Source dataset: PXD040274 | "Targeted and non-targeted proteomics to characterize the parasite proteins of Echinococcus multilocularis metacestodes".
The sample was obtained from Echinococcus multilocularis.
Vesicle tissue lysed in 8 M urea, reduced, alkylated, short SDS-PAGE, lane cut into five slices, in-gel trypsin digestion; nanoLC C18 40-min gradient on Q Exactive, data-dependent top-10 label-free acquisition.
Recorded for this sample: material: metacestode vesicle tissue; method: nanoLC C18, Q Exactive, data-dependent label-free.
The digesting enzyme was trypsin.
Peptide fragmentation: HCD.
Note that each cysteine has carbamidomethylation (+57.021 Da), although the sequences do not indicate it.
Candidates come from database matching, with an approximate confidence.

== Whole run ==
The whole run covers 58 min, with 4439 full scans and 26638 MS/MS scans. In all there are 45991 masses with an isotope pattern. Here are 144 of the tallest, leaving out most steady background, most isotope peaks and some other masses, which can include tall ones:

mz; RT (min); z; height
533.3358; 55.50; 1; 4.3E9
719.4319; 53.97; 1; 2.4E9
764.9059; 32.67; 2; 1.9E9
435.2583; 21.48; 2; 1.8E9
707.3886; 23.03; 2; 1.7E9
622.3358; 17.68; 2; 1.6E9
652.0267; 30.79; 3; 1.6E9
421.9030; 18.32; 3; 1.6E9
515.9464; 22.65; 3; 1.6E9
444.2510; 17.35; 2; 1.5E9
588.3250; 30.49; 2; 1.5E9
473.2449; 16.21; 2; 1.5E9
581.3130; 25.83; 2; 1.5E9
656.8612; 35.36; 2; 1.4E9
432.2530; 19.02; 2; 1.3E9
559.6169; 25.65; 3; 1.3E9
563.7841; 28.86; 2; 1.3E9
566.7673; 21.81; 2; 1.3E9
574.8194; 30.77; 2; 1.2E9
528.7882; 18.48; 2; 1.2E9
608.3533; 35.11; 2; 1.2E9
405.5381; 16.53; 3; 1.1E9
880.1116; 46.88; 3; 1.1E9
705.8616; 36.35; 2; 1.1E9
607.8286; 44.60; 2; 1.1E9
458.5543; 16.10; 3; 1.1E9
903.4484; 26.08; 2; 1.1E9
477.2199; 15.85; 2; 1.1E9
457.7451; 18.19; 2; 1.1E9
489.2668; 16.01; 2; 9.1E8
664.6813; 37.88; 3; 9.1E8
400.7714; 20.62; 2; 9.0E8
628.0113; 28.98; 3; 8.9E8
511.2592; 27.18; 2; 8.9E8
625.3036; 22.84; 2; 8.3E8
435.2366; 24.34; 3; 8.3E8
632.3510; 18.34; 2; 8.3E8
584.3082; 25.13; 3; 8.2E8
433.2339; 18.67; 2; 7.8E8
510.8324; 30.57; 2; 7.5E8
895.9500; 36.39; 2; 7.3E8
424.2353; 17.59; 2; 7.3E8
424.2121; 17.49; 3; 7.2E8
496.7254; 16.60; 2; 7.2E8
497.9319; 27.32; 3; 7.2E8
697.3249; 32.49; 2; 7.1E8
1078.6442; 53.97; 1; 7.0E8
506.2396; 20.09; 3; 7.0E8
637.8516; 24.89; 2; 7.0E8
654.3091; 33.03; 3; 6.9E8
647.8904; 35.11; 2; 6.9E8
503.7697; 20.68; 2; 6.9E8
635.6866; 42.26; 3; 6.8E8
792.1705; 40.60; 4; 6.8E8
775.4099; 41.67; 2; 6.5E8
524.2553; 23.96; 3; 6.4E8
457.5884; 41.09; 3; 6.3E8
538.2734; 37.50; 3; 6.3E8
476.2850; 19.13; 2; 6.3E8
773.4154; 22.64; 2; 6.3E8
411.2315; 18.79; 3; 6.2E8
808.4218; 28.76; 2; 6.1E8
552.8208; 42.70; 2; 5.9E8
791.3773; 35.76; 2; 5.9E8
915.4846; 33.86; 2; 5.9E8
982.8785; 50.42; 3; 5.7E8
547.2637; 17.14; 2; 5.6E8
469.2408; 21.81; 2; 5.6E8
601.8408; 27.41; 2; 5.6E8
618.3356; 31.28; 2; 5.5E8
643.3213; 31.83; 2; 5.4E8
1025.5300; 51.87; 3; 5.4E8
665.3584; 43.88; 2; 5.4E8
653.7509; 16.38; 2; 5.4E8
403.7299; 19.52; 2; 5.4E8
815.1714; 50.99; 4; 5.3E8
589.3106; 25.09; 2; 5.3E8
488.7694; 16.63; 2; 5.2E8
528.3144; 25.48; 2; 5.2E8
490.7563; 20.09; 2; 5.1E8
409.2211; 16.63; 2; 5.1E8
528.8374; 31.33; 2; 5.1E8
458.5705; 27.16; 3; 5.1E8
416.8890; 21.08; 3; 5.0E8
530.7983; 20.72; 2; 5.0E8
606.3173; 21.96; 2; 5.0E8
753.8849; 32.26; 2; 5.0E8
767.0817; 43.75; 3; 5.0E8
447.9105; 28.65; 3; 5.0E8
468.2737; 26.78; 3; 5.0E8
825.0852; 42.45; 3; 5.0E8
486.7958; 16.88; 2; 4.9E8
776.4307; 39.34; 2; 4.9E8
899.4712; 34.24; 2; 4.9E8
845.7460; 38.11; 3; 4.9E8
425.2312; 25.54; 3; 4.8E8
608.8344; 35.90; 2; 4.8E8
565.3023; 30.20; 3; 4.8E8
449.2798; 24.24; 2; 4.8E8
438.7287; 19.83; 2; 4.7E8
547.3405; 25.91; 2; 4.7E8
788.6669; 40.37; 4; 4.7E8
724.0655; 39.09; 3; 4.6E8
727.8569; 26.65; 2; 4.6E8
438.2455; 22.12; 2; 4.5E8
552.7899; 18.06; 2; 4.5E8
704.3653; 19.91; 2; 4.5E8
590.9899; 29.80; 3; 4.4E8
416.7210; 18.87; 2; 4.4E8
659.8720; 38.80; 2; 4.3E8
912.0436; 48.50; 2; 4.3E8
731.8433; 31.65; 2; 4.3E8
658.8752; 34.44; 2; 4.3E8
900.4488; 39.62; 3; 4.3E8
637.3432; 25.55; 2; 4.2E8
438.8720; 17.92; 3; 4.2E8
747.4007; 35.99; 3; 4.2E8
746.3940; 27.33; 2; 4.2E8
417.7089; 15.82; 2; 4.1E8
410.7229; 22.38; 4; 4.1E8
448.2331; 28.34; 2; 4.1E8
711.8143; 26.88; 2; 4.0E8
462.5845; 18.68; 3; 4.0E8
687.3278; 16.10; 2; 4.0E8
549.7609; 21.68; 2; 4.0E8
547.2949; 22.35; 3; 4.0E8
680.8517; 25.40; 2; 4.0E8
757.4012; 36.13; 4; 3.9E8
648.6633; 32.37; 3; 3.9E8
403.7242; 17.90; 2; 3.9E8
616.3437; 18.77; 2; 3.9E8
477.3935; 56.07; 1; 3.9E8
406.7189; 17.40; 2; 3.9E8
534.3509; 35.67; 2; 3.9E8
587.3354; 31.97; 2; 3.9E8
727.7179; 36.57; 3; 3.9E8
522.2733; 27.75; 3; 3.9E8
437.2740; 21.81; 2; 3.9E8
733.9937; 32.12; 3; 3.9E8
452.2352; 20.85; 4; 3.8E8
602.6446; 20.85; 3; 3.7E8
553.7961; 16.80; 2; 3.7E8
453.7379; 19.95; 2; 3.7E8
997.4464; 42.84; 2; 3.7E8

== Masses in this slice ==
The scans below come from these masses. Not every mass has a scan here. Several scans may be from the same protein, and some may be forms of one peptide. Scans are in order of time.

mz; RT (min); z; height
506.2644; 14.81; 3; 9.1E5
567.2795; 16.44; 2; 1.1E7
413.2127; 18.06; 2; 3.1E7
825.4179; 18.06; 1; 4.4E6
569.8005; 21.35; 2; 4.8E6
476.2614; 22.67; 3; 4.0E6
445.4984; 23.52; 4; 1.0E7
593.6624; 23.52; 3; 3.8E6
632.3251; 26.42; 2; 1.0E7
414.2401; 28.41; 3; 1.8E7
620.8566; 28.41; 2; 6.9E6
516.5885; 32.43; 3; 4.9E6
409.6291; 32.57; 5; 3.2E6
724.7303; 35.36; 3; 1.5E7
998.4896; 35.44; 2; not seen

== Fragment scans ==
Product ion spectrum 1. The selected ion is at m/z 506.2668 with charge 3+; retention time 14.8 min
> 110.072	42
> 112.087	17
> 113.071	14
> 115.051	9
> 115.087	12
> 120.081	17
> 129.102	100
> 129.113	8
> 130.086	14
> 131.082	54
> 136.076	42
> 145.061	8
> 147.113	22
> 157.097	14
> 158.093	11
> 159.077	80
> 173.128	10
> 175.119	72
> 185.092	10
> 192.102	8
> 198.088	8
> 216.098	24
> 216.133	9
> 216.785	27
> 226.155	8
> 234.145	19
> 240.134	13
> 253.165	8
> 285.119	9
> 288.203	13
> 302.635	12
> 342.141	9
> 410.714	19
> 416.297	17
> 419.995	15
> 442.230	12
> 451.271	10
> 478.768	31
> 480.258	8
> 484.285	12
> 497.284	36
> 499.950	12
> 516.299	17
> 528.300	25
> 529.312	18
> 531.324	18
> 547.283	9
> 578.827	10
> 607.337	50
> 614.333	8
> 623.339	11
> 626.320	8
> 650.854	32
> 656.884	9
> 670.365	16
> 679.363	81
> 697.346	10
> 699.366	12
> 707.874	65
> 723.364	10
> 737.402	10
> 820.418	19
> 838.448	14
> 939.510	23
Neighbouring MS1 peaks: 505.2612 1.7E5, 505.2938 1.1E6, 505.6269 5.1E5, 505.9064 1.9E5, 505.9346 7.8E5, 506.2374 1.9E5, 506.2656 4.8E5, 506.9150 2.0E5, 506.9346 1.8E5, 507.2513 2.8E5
Fragment ions: immonium R-17 at 112.087, int. GG at 115.051, immonium R at 129.113, a2 at 131.082, int. GS at 145.061, y1-17 at 158.093, b2 at 159.077, y1 at 175.119, b3-18 at 198.088, b3 at 216.098, b4-18 at 285.119, b5-18 at 342.141, y8(2+) at 478.768, y4-17 at 480.258, y4 at 497.284, y9(2+) at 528.300, y10(2+) at 578.827, y11(2+) at 607.337, y12(2+) at 650.854, y13-18(2+) at 670.365, y13(2+) at 679.363, y14-17(2+) at 699.366, y14(2+) at 707.874, y6-17 at 737.402, y7-17 at 838.448, y8-17 at 939.510
Shortlist:
#1 TGGSGTVTTTRPPQR picked at isotope +1 - firm
Source protein: Uncharacterized protein (EmuJ_001043000, A0A068YKM4)

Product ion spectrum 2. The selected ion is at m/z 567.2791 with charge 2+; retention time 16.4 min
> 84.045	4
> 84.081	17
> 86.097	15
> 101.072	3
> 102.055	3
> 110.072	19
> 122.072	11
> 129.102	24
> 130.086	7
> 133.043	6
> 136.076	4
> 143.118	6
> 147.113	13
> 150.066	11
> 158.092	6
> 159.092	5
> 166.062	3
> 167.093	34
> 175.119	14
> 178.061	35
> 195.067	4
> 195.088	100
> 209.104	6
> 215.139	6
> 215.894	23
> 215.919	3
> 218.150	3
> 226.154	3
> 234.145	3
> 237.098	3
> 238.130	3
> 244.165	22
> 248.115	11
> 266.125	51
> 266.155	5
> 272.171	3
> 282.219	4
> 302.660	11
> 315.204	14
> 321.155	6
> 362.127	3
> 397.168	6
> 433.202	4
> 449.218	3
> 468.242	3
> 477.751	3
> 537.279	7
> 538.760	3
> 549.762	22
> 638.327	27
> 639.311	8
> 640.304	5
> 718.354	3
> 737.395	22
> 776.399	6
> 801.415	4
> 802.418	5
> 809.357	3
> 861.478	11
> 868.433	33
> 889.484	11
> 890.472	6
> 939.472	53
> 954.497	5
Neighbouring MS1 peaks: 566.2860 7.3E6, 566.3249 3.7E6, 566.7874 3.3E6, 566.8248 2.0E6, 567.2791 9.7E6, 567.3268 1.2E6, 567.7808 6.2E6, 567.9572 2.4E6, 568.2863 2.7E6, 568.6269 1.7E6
Fragment ions: immonium Q-17 at 84.045, immonium Q at 101.072, immonium H at 110.072, immonium Y at 136.076, y1-17 at 158.092, a2 at 167.093, y1 at 175.119, b2 at 195.088, int. HA at 209.104, a3 at 238.130, b3-18 at 248.115, b3 at 266.125, y2-17 at 321.155, b4 at 397.168, y3-17 at 449.218, y4 at 537.279, y5 at 638.327, y6 at 737.395, y7 at 868.433, y8 at 939.472
Shortlist:
#1 GHAMVTAQYR - firm
Source protein: rRNA 2'-O-methyltransferase fibrillarin (EmuJ_000801600, A0A068YAZ9)

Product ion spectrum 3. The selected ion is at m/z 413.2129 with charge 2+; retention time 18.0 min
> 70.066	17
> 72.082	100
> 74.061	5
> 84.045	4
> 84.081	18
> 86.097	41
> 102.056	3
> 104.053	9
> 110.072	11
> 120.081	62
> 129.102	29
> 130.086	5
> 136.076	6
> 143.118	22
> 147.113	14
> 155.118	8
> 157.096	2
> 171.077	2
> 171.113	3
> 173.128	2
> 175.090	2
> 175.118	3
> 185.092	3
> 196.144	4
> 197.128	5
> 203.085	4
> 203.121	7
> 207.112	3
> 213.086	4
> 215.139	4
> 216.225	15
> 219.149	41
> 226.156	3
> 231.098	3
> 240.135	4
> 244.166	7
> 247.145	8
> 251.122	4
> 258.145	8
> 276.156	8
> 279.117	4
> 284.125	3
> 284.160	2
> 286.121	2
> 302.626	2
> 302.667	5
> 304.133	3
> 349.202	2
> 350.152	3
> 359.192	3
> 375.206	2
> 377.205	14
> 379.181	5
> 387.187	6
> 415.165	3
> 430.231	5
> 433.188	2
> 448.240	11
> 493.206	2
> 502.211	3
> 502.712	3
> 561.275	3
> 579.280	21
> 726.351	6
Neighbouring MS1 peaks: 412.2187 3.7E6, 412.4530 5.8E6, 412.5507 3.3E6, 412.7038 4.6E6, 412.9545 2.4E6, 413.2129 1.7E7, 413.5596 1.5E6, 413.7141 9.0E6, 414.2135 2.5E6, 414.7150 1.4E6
Fragment ions: immonium V at 72.082, immonium T at 74.061, immonium E-18 at 84.045, immonium K-17 at 84.081, immonium E at 102.056, immonium M at 104.053, immonium F at 120.081, y1-18 at 129.102, y1-17 at 130.086, y1 at 147.113, int. MA-28 at 175.090, int. MA at 203.085, int. TE-18 at 213.086, a2 at 219.149, int. TE at 231.098, b2 at 247.145, int. FM-28 at 251.122, y2-18 at 258.145, y2 at 276.156, int. FM at 279.117, int. MAT-18 at 286.121, int. MAT at 304.133, int. FMA at 350.152, y3-18 at 359.192, y3 at 377.205, y4-18 at 430.231, y4 at 448.240, y5-18 at 561.275, y5 at 579.280, y6 at 726.351
Shortlist:
#1 VFMATEK - firm
Source protein: THAP domain containing protein 4 (EmuJ_000567400, A0A068Y7V7)

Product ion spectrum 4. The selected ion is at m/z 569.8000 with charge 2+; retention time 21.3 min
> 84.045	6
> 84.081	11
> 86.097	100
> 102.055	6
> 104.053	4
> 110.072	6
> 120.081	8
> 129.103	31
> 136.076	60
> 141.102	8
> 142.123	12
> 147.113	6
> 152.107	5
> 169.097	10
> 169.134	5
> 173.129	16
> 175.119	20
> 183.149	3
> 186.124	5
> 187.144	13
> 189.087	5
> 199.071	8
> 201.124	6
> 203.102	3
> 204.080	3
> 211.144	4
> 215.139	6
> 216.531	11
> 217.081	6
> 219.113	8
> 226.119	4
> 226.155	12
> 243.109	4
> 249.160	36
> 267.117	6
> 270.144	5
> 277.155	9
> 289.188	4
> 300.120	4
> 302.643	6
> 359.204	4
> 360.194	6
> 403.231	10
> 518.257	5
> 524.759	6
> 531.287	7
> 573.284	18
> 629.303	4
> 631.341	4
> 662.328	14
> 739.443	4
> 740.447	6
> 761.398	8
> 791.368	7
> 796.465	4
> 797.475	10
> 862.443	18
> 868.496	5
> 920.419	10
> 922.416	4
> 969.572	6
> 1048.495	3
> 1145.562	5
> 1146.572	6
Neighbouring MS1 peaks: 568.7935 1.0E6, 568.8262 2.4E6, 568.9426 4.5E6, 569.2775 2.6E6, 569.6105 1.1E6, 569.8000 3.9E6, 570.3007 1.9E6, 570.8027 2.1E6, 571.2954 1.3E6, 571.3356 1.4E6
Fragment ions: immonium Q-17 at 84.045, immonium K-17 at 84.081, immonium L/I at 86.097, immonium M at 104.053, y1-18 at 129.103, immonium Y at 136.076, y1 at 147.113, y2-17 at 201.124, int. NQ at 243.109, a2 at 249.160, b2 at 277.155, y3 at 289.188, b3-18 at 360.194, y5 at 531.287, y6 at 662.328, y7 at 761.398, y8 at 862.443
Shortlist:
#1 IYTVMNQAAK - firm
Source protein: Large ribosomal subunit protein uL29 (EmuJ_000115500, A0A087VZ14)

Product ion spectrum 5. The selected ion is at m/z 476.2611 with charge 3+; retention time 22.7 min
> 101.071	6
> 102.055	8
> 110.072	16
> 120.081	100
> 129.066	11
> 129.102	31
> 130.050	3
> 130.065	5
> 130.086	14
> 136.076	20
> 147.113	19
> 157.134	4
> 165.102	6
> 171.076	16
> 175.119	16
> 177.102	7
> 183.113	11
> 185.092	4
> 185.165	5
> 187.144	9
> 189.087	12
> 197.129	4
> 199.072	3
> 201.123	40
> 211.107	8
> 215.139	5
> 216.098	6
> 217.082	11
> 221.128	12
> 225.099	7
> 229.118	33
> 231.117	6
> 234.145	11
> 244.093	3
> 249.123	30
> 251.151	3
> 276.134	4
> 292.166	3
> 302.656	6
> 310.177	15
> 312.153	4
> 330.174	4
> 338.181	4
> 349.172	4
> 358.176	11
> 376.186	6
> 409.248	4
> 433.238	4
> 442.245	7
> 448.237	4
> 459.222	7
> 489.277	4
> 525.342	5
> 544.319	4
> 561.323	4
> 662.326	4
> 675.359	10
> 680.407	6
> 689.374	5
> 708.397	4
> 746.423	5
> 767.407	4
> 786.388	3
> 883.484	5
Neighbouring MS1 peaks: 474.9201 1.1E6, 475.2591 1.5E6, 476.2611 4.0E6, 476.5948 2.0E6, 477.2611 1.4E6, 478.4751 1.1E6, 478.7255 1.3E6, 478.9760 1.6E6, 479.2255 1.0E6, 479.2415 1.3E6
Fragment ions: immonium H at 110.072, y1-18 at 129.102, y1-17 at 130.086, immonium Y at 136.076, y1 at 147.113, a2 at 189.087, b2-18 at 199.072, b2 at 217.082, y2-18 at 292.166, y2 at 310.177, b3-18 at 312.153, int. LHS at 338.181, y3 at 409.248, y7-18(2+) at 433.238, y7(2+) at 442.245, y6 at 746.423, y7 at 883.484
Shortlist:
#1 TDLTLHSHIVYK - firm
Source protein: THAP domain containing protein 4 (EmuJ_000567400, A0A068Y7V7)

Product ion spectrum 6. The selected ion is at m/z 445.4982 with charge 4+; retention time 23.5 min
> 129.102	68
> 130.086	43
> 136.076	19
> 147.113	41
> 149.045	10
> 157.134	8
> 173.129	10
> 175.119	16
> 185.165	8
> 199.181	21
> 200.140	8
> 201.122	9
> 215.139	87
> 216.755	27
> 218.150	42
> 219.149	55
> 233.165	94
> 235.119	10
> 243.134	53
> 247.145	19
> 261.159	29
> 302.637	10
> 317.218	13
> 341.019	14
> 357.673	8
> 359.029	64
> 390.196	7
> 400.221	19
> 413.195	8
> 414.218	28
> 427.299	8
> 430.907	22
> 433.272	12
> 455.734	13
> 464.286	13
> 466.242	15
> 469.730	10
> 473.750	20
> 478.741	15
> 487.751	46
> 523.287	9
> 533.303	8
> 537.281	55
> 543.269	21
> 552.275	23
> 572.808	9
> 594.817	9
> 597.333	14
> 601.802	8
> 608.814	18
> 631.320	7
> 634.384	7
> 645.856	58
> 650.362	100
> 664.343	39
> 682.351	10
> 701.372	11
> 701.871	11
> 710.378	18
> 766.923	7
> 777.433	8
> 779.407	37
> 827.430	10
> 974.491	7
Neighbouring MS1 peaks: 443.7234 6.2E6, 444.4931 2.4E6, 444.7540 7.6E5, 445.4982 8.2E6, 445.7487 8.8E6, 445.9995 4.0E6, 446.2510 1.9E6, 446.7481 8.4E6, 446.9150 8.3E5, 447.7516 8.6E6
Fragment ions: y1-18 at 129.102, y1-17 at 130.086, y1 at 147.113, y2-18 at 200.140, y2-17 at 201.122, y2 at 218.150, a2 at 219.149, b2 at 247.145, y3 at 317.218, y11(3+) at 430.907, y4 at 464.286, y10(2+) at 597.333, b10(2+) at 601.802, y11(2+) at 645.856, y12-18(2+) at 701.372, y12-17(2+) at 701.871, y12(2+) at 710.378, y13(2+) at 766.923
Shortlist:
#1 VFIEPHRHEGIFVAK - firm
Source protein: rRNA 2'-O-methyltransferase fibrillarin (EmuJ_000801600, A0A068YAZ9)

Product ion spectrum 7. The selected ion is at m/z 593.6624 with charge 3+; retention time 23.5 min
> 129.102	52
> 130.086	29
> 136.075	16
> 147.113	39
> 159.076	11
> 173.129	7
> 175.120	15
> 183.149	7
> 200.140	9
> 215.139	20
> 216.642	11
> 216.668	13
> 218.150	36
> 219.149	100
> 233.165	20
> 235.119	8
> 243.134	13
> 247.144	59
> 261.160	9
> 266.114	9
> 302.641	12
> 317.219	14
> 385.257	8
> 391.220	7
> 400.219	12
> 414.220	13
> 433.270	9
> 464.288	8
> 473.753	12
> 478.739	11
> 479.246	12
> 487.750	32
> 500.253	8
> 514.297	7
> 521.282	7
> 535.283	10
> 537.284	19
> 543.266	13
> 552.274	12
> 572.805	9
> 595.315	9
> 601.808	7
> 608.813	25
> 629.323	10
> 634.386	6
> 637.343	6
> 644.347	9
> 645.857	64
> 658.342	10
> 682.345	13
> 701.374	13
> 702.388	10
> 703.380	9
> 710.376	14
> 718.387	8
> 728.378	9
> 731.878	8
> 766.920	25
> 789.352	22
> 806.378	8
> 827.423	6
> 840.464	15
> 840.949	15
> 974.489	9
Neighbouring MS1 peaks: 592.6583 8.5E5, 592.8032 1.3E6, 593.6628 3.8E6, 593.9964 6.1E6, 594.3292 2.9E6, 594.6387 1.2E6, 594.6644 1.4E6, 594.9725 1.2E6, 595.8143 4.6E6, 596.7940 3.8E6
Same neutral mass as scan 6, in a different charge state and at about the same time. The peaks in common include scan 6's b10(2+), y1, y2, y3, y4, y11(2+), y12(2+) and y13(2+).
Fragment ions: y1-18 at 129.102, y1-17 at 130.086, y1 at 147.113, y2-18 at 200.140, int. IE-28 at 215.139, y2 at 218.150, a2 at 219.149, int. FI-28 at 233.165, int. PH at 235.119, int. IE at 243.134, b2 at 247.144, int. FI at 261.160, y3 at 317.219, int. PHR at 391.220, y4 at 464.288, b10(2+) at 601.808, y6 at 634.386, y11-17(2+) at 637.343, y11(2+) at 645.857, b11(2+) at 658.342, y12-18(2+) at 701.374, y12(2+) at 710.376, b12(2+) at 731.878, y13(2+) at 766.920
Shortlist:
#1 VFIEPHRHEGIFVAK - firm
Source protein: rRNA 2'-O-methyltransferase fibrillarin (EmuJ_000801600, A0A068YAZ9)

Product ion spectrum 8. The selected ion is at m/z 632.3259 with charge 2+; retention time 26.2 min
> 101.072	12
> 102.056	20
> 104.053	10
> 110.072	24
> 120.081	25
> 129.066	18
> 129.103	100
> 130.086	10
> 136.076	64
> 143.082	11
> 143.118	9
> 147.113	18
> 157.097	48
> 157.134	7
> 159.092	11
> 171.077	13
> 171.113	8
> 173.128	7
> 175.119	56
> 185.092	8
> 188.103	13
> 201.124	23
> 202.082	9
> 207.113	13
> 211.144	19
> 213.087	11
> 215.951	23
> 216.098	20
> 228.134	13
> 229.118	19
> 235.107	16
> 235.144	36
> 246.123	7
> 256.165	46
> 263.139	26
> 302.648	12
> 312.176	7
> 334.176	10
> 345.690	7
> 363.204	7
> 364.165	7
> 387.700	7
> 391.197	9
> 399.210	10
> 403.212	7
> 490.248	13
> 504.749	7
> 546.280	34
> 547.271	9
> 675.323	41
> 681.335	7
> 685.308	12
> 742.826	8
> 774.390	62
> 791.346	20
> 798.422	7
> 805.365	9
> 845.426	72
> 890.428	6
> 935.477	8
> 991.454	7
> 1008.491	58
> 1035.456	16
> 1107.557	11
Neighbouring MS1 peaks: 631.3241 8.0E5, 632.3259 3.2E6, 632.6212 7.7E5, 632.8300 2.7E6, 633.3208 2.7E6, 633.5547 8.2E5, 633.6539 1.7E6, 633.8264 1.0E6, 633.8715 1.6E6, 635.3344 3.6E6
Fragment ions: immonium E at 102.056, immonium H at 110.072, immonium F at 120.081, a2 at 129.103, immonium Y at 136.076, int. AV-28 at 143.118, b2 at 157.097, int. AV at 171.113, y1 at 175.119, int. VE-28 at 201.124, int. YA-28 at 207.113, int. VE at 229.118, int. YA at 235.107, int. VY-28 at 235.144, b3 at 256.165, int. VY at 263.139, y2 at 312.176, int. VYA at 334.176, y6(2+) at 387.700, y3 at 399.210, y8(2+) at 504.749, y4 at 546.280, y5 at 675.323, y6 at 774.390, y7 at 845.426, y8 at 1008.491, y9 at 1107.557
Shortlist:
#1 GVVYAVEFSHR - firm
Source protein: rRNA 2'-O-methyltransferase fibrillarin (EmuJ_000801600, A0A068YAZ9)

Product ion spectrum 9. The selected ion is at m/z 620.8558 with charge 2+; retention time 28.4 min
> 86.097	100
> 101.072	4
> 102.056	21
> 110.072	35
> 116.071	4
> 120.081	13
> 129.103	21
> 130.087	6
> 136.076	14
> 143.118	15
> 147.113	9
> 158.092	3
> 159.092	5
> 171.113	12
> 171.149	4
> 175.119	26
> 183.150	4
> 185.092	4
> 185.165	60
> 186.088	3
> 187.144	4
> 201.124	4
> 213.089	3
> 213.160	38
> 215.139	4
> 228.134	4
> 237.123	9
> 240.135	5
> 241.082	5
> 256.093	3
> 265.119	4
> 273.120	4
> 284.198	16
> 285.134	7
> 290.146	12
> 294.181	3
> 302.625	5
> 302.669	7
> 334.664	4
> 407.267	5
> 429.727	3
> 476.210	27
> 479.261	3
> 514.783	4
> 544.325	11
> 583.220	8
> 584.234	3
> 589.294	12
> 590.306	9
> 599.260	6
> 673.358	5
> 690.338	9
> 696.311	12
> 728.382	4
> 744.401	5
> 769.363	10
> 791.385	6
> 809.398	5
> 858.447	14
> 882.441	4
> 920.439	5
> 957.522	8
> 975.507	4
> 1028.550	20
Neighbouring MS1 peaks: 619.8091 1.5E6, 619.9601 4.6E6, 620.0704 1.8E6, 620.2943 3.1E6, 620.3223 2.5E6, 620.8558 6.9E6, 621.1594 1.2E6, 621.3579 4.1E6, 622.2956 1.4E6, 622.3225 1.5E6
Fragment ions: immonium L/I at 86.097, immonium E at 102.056, immonium H at 110.072, immonium F at 120.081, y1-18 at 129.103, y1-17 at 130.087, y1 at 147.113, int. NA-28 at 158.092, a2 at 185.165, int. NA at 186.088, b2 at 213.160, b3 at 284.198, int. HF at 285.134, y3 at 407.267, y7(2+) at 429.727, y8(2+) at 479.261, y9(2+) at 514.783, y4 at 544.325, y6 at 744.401, y7 at 858.447, y8 at 957.522, y9 at 1028.550
Shortlist:
#1 IVAVNAEHFLK - firm
Source protein: rRNA 2'-O-methyltransferase fibrillarin (EmuJ_000801600, A0A068YAZ9)
Likely also present: LGHCDLIEETTIGEDR (3+, m/z 619.96): b2 at 171.113, y1 at 175.119, y2 at 290.146, y4 at 476.210, y5 at 589.294, y6 at 690.338, b6 at 696.311, y7 at 791.385, b7 at 809.398, y8 at 920.439

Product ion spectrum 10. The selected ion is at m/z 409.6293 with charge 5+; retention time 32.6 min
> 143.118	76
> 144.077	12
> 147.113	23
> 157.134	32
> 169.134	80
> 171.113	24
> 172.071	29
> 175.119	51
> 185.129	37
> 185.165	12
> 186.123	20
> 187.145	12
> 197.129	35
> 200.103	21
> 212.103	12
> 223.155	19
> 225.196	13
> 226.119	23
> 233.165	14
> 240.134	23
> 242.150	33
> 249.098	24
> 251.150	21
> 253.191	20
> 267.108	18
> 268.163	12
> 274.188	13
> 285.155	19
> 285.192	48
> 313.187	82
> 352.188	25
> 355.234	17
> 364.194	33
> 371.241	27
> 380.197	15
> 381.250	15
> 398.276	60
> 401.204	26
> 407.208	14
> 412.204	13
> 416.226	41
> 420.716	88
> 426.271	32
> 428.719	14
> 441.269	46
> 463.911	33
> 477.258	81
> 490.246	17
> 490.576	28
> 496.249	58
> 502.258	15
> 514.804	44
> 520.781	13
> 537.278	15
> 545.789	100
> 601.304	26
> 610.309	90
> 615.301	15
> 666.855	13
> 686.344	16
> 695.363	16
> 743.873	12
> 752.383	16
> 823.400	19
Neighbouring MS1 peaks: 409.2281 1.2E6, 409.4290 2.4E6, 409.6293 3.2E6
Fragment ions: int. GI-28 at 143.118, int. NG-28 at 144.077, a2 at 157.134, int. GI at 171.113, int. NG at 172.071, y1 at 175.119, b2 at 185.129, y4-17(2+) at 200.103, int. HI-28 at 223.155, int. AGI at 242.150, int. EH-18 at 249.098, int. HI at 251.150, int. EH at 267.108, int. ING at 285.155, a4 at 285.192, b4 at 313.187, y6(2+) at 352.188, int. AGII at 355.234, y9(3+) at 364.194, a5 at 398.276, y10(3+) at 407.208, y7-17(2+) at 412.204, y4 at 416.226, y7(2+) at 420.716, b5 at 426.271, y12(3+) at 463.911, y8(2+) at 477.258, y9-17(2+) at 537.278, y9(2+) at 545.789, y10-18(2+) at 601.304, y10(2+) at 610.309, y11(2+) at 666.855, y6-17 at 686.344, y12(2+) at 695.363, y13-17(2+) at 743.873, y13(2+) at 752.383, y7-17 at 823.400
Shortlist:
#1 LAAGIINGLEHIHMRPGSR picked at isotope +2 - firm
Source protein: rRNA 2'-O-methyltransferase fibrillarin (EmuJ_000801600, A0A068YAZ9)

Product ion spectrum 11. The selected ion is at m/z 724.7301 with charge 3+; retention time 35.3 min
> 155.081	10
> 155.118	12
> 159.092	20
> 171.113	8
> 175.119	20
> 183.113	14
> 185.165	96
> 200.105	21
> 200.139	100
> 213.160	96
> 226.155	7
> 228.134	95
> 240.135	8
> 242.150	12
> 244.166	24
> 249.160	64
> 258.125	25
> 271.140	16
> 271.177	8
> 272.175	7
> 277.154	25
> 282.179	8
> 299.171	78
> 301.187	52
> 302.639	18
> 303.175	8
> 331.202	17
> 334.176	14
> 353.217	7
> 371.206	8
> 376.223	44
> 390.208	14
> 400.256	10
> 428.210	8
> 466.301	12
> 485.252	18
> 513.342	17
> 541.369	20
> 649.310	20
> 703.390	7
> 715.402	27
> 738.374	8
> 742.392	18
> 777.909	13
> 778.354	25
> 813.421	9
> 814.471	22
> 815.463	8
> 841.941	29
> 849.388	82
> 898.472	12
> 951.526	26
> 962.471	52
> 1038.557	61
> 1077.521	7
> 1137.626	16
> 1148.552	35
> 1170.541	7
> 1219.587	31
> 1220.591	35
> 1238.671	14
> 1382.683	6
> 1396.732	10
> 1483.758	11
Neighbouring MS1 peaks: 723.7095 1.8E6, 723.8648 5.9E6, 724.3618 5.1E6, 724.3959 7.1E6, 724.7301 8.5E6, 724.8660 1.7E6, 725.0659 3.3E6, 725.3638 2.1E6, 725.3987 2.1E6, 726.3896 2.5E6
Fragment ions: a2 at 185.165, b2 at 213.160, y2-18 at 226.155, int. LGA at 242.150, y2 at 244.166, y3 at 301.187, int. YLG at 334.176, b3 at 376.223, y4 at 400.256, y5 at 513.342, y7 at 715.402, y15(2+) at 742.392, y16(2+) at 777.909, y17(2+) at 813.421, y8 at 814.471, y18(2+) at 841.941, y9 at 951.526, y10 at 1038.557, y11 at 1137.626, y12 at 1238.671, y14 at 1396.732
Shortlist:
#1 VLYLGAASGTTVSHVSDLVGPK picked at isotope +1 - firm
Source protein: rRNA 2'-O-methyltransferase fibrillarin (EmuJ_000801600, A0A068YAZ9)

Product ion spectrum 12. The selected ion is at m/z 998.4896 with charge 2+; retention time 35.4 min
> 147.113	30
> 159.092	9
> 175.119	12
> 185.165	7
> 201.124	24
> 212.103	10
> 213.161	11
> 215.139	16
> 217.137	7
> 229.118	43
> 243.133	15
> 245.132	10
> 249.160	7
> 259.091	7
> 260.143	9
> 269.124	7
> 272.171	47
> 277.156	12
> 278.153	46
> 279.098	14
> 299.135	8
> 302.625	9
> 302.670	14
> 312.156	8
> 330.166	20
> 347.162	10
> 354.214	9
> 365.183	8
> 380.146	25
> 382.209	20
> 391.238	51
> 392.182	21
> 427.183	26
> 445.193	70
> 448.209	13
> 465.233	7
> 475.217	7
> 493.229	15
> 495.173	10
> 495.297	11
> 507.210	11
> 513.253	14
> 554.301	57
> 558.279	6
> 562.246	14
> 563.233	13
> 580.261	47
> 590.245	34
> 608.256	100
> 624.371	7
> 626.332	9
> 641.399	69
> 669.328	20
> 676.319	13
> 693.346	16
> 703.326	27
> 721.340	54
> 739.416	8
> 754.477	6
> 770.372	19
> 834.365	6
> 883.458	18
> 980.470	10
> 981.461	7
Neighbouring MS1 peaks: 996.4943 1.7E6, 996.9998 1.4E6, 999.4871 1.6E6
Fragment ions: none made
Shortlist: not identified

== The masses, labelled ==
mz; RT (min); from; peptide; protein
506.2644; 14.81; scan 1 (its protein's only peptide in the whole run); TGGSGTVTTTRPPQR picked at isotope +1; Uncharacterized protein (A0A068YKM4) (rests on one peptide)
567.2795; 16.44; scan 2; GHAMVTAQYR; rRNA 2'-O-methyltransferase fibrillarin (A0A068YAZ9)
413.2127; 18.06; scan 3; VFMATEK; THAP domain containing protein 4 (A0A068Y7V7)
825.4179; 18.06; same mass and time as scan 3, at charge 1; VFMATEK; THAP domain containing protein 4 (A0A068Y7V7)
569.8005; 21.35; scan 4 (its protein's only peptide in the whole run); IYTVMNQAAK; Large ribosomal subunit protein uL29 (A0A087VZ14) (rests on one peptide)
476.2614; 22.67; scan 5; TDLTLHSHIVYK; THAP domain containing protein 4 (A0A068Y7V7)
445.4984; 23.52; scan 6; VFIEPHRHEGIFVAK; rRNA 2'-O-methyltransferase fibrillarin (A0A068YAZ9)
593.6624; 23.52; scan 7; VFIEPHRHEGIFVAK; rRNA 2'-O-methyltransferase fibrillarin (A0A068YAZ9)
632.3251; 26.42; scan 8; GVVYAVEFSHR; rRNA 2'-O-methyltransferase fibrillarin (A0A068YAZ9)
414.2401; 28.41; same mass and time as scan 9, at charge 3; IVAVNAEHFLK; rRNA 2'-O-methyltransferase fibrillarin (A0A068YAZ9)
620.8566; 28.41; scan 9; IVAVNAEHFLK; rRNA 2'-O-methyltransferase fibrillarin (A0A068YAZ9)
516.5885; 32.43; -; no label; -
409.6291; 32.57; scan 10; LAAGIINGLEHIHMRPGSR picked at isotope +2; rRNA 2'-O-methyltransferase fibrillarin (A0A068YAZ9)
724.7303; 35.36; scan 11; VLYLGAASGTTVSHVSDLVGPK picked at isotope +1; rRNA 2'-O-methyltransferase fibrillarin (A0A068YAZ9)
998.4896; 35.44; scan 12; no label; -

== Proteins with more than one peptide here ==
- Scans 2, 6, 7, 8, 9, 10 and 11: 6 peptides of rRNA 2'-O-methyltransferase fibrillarin (EmuJ_000801600, A0A068YAZ9). These scans cover residues 82-96, 141-192, 242-252 and 302-311 of its 317 residues.
- Scans 3 and 5: 2 peptides of THAP domain containing protein 4 (EmuJ_000567400, A0A068Y7V7). These scans cover residues 147-153 and 155-166 of its 177 residues.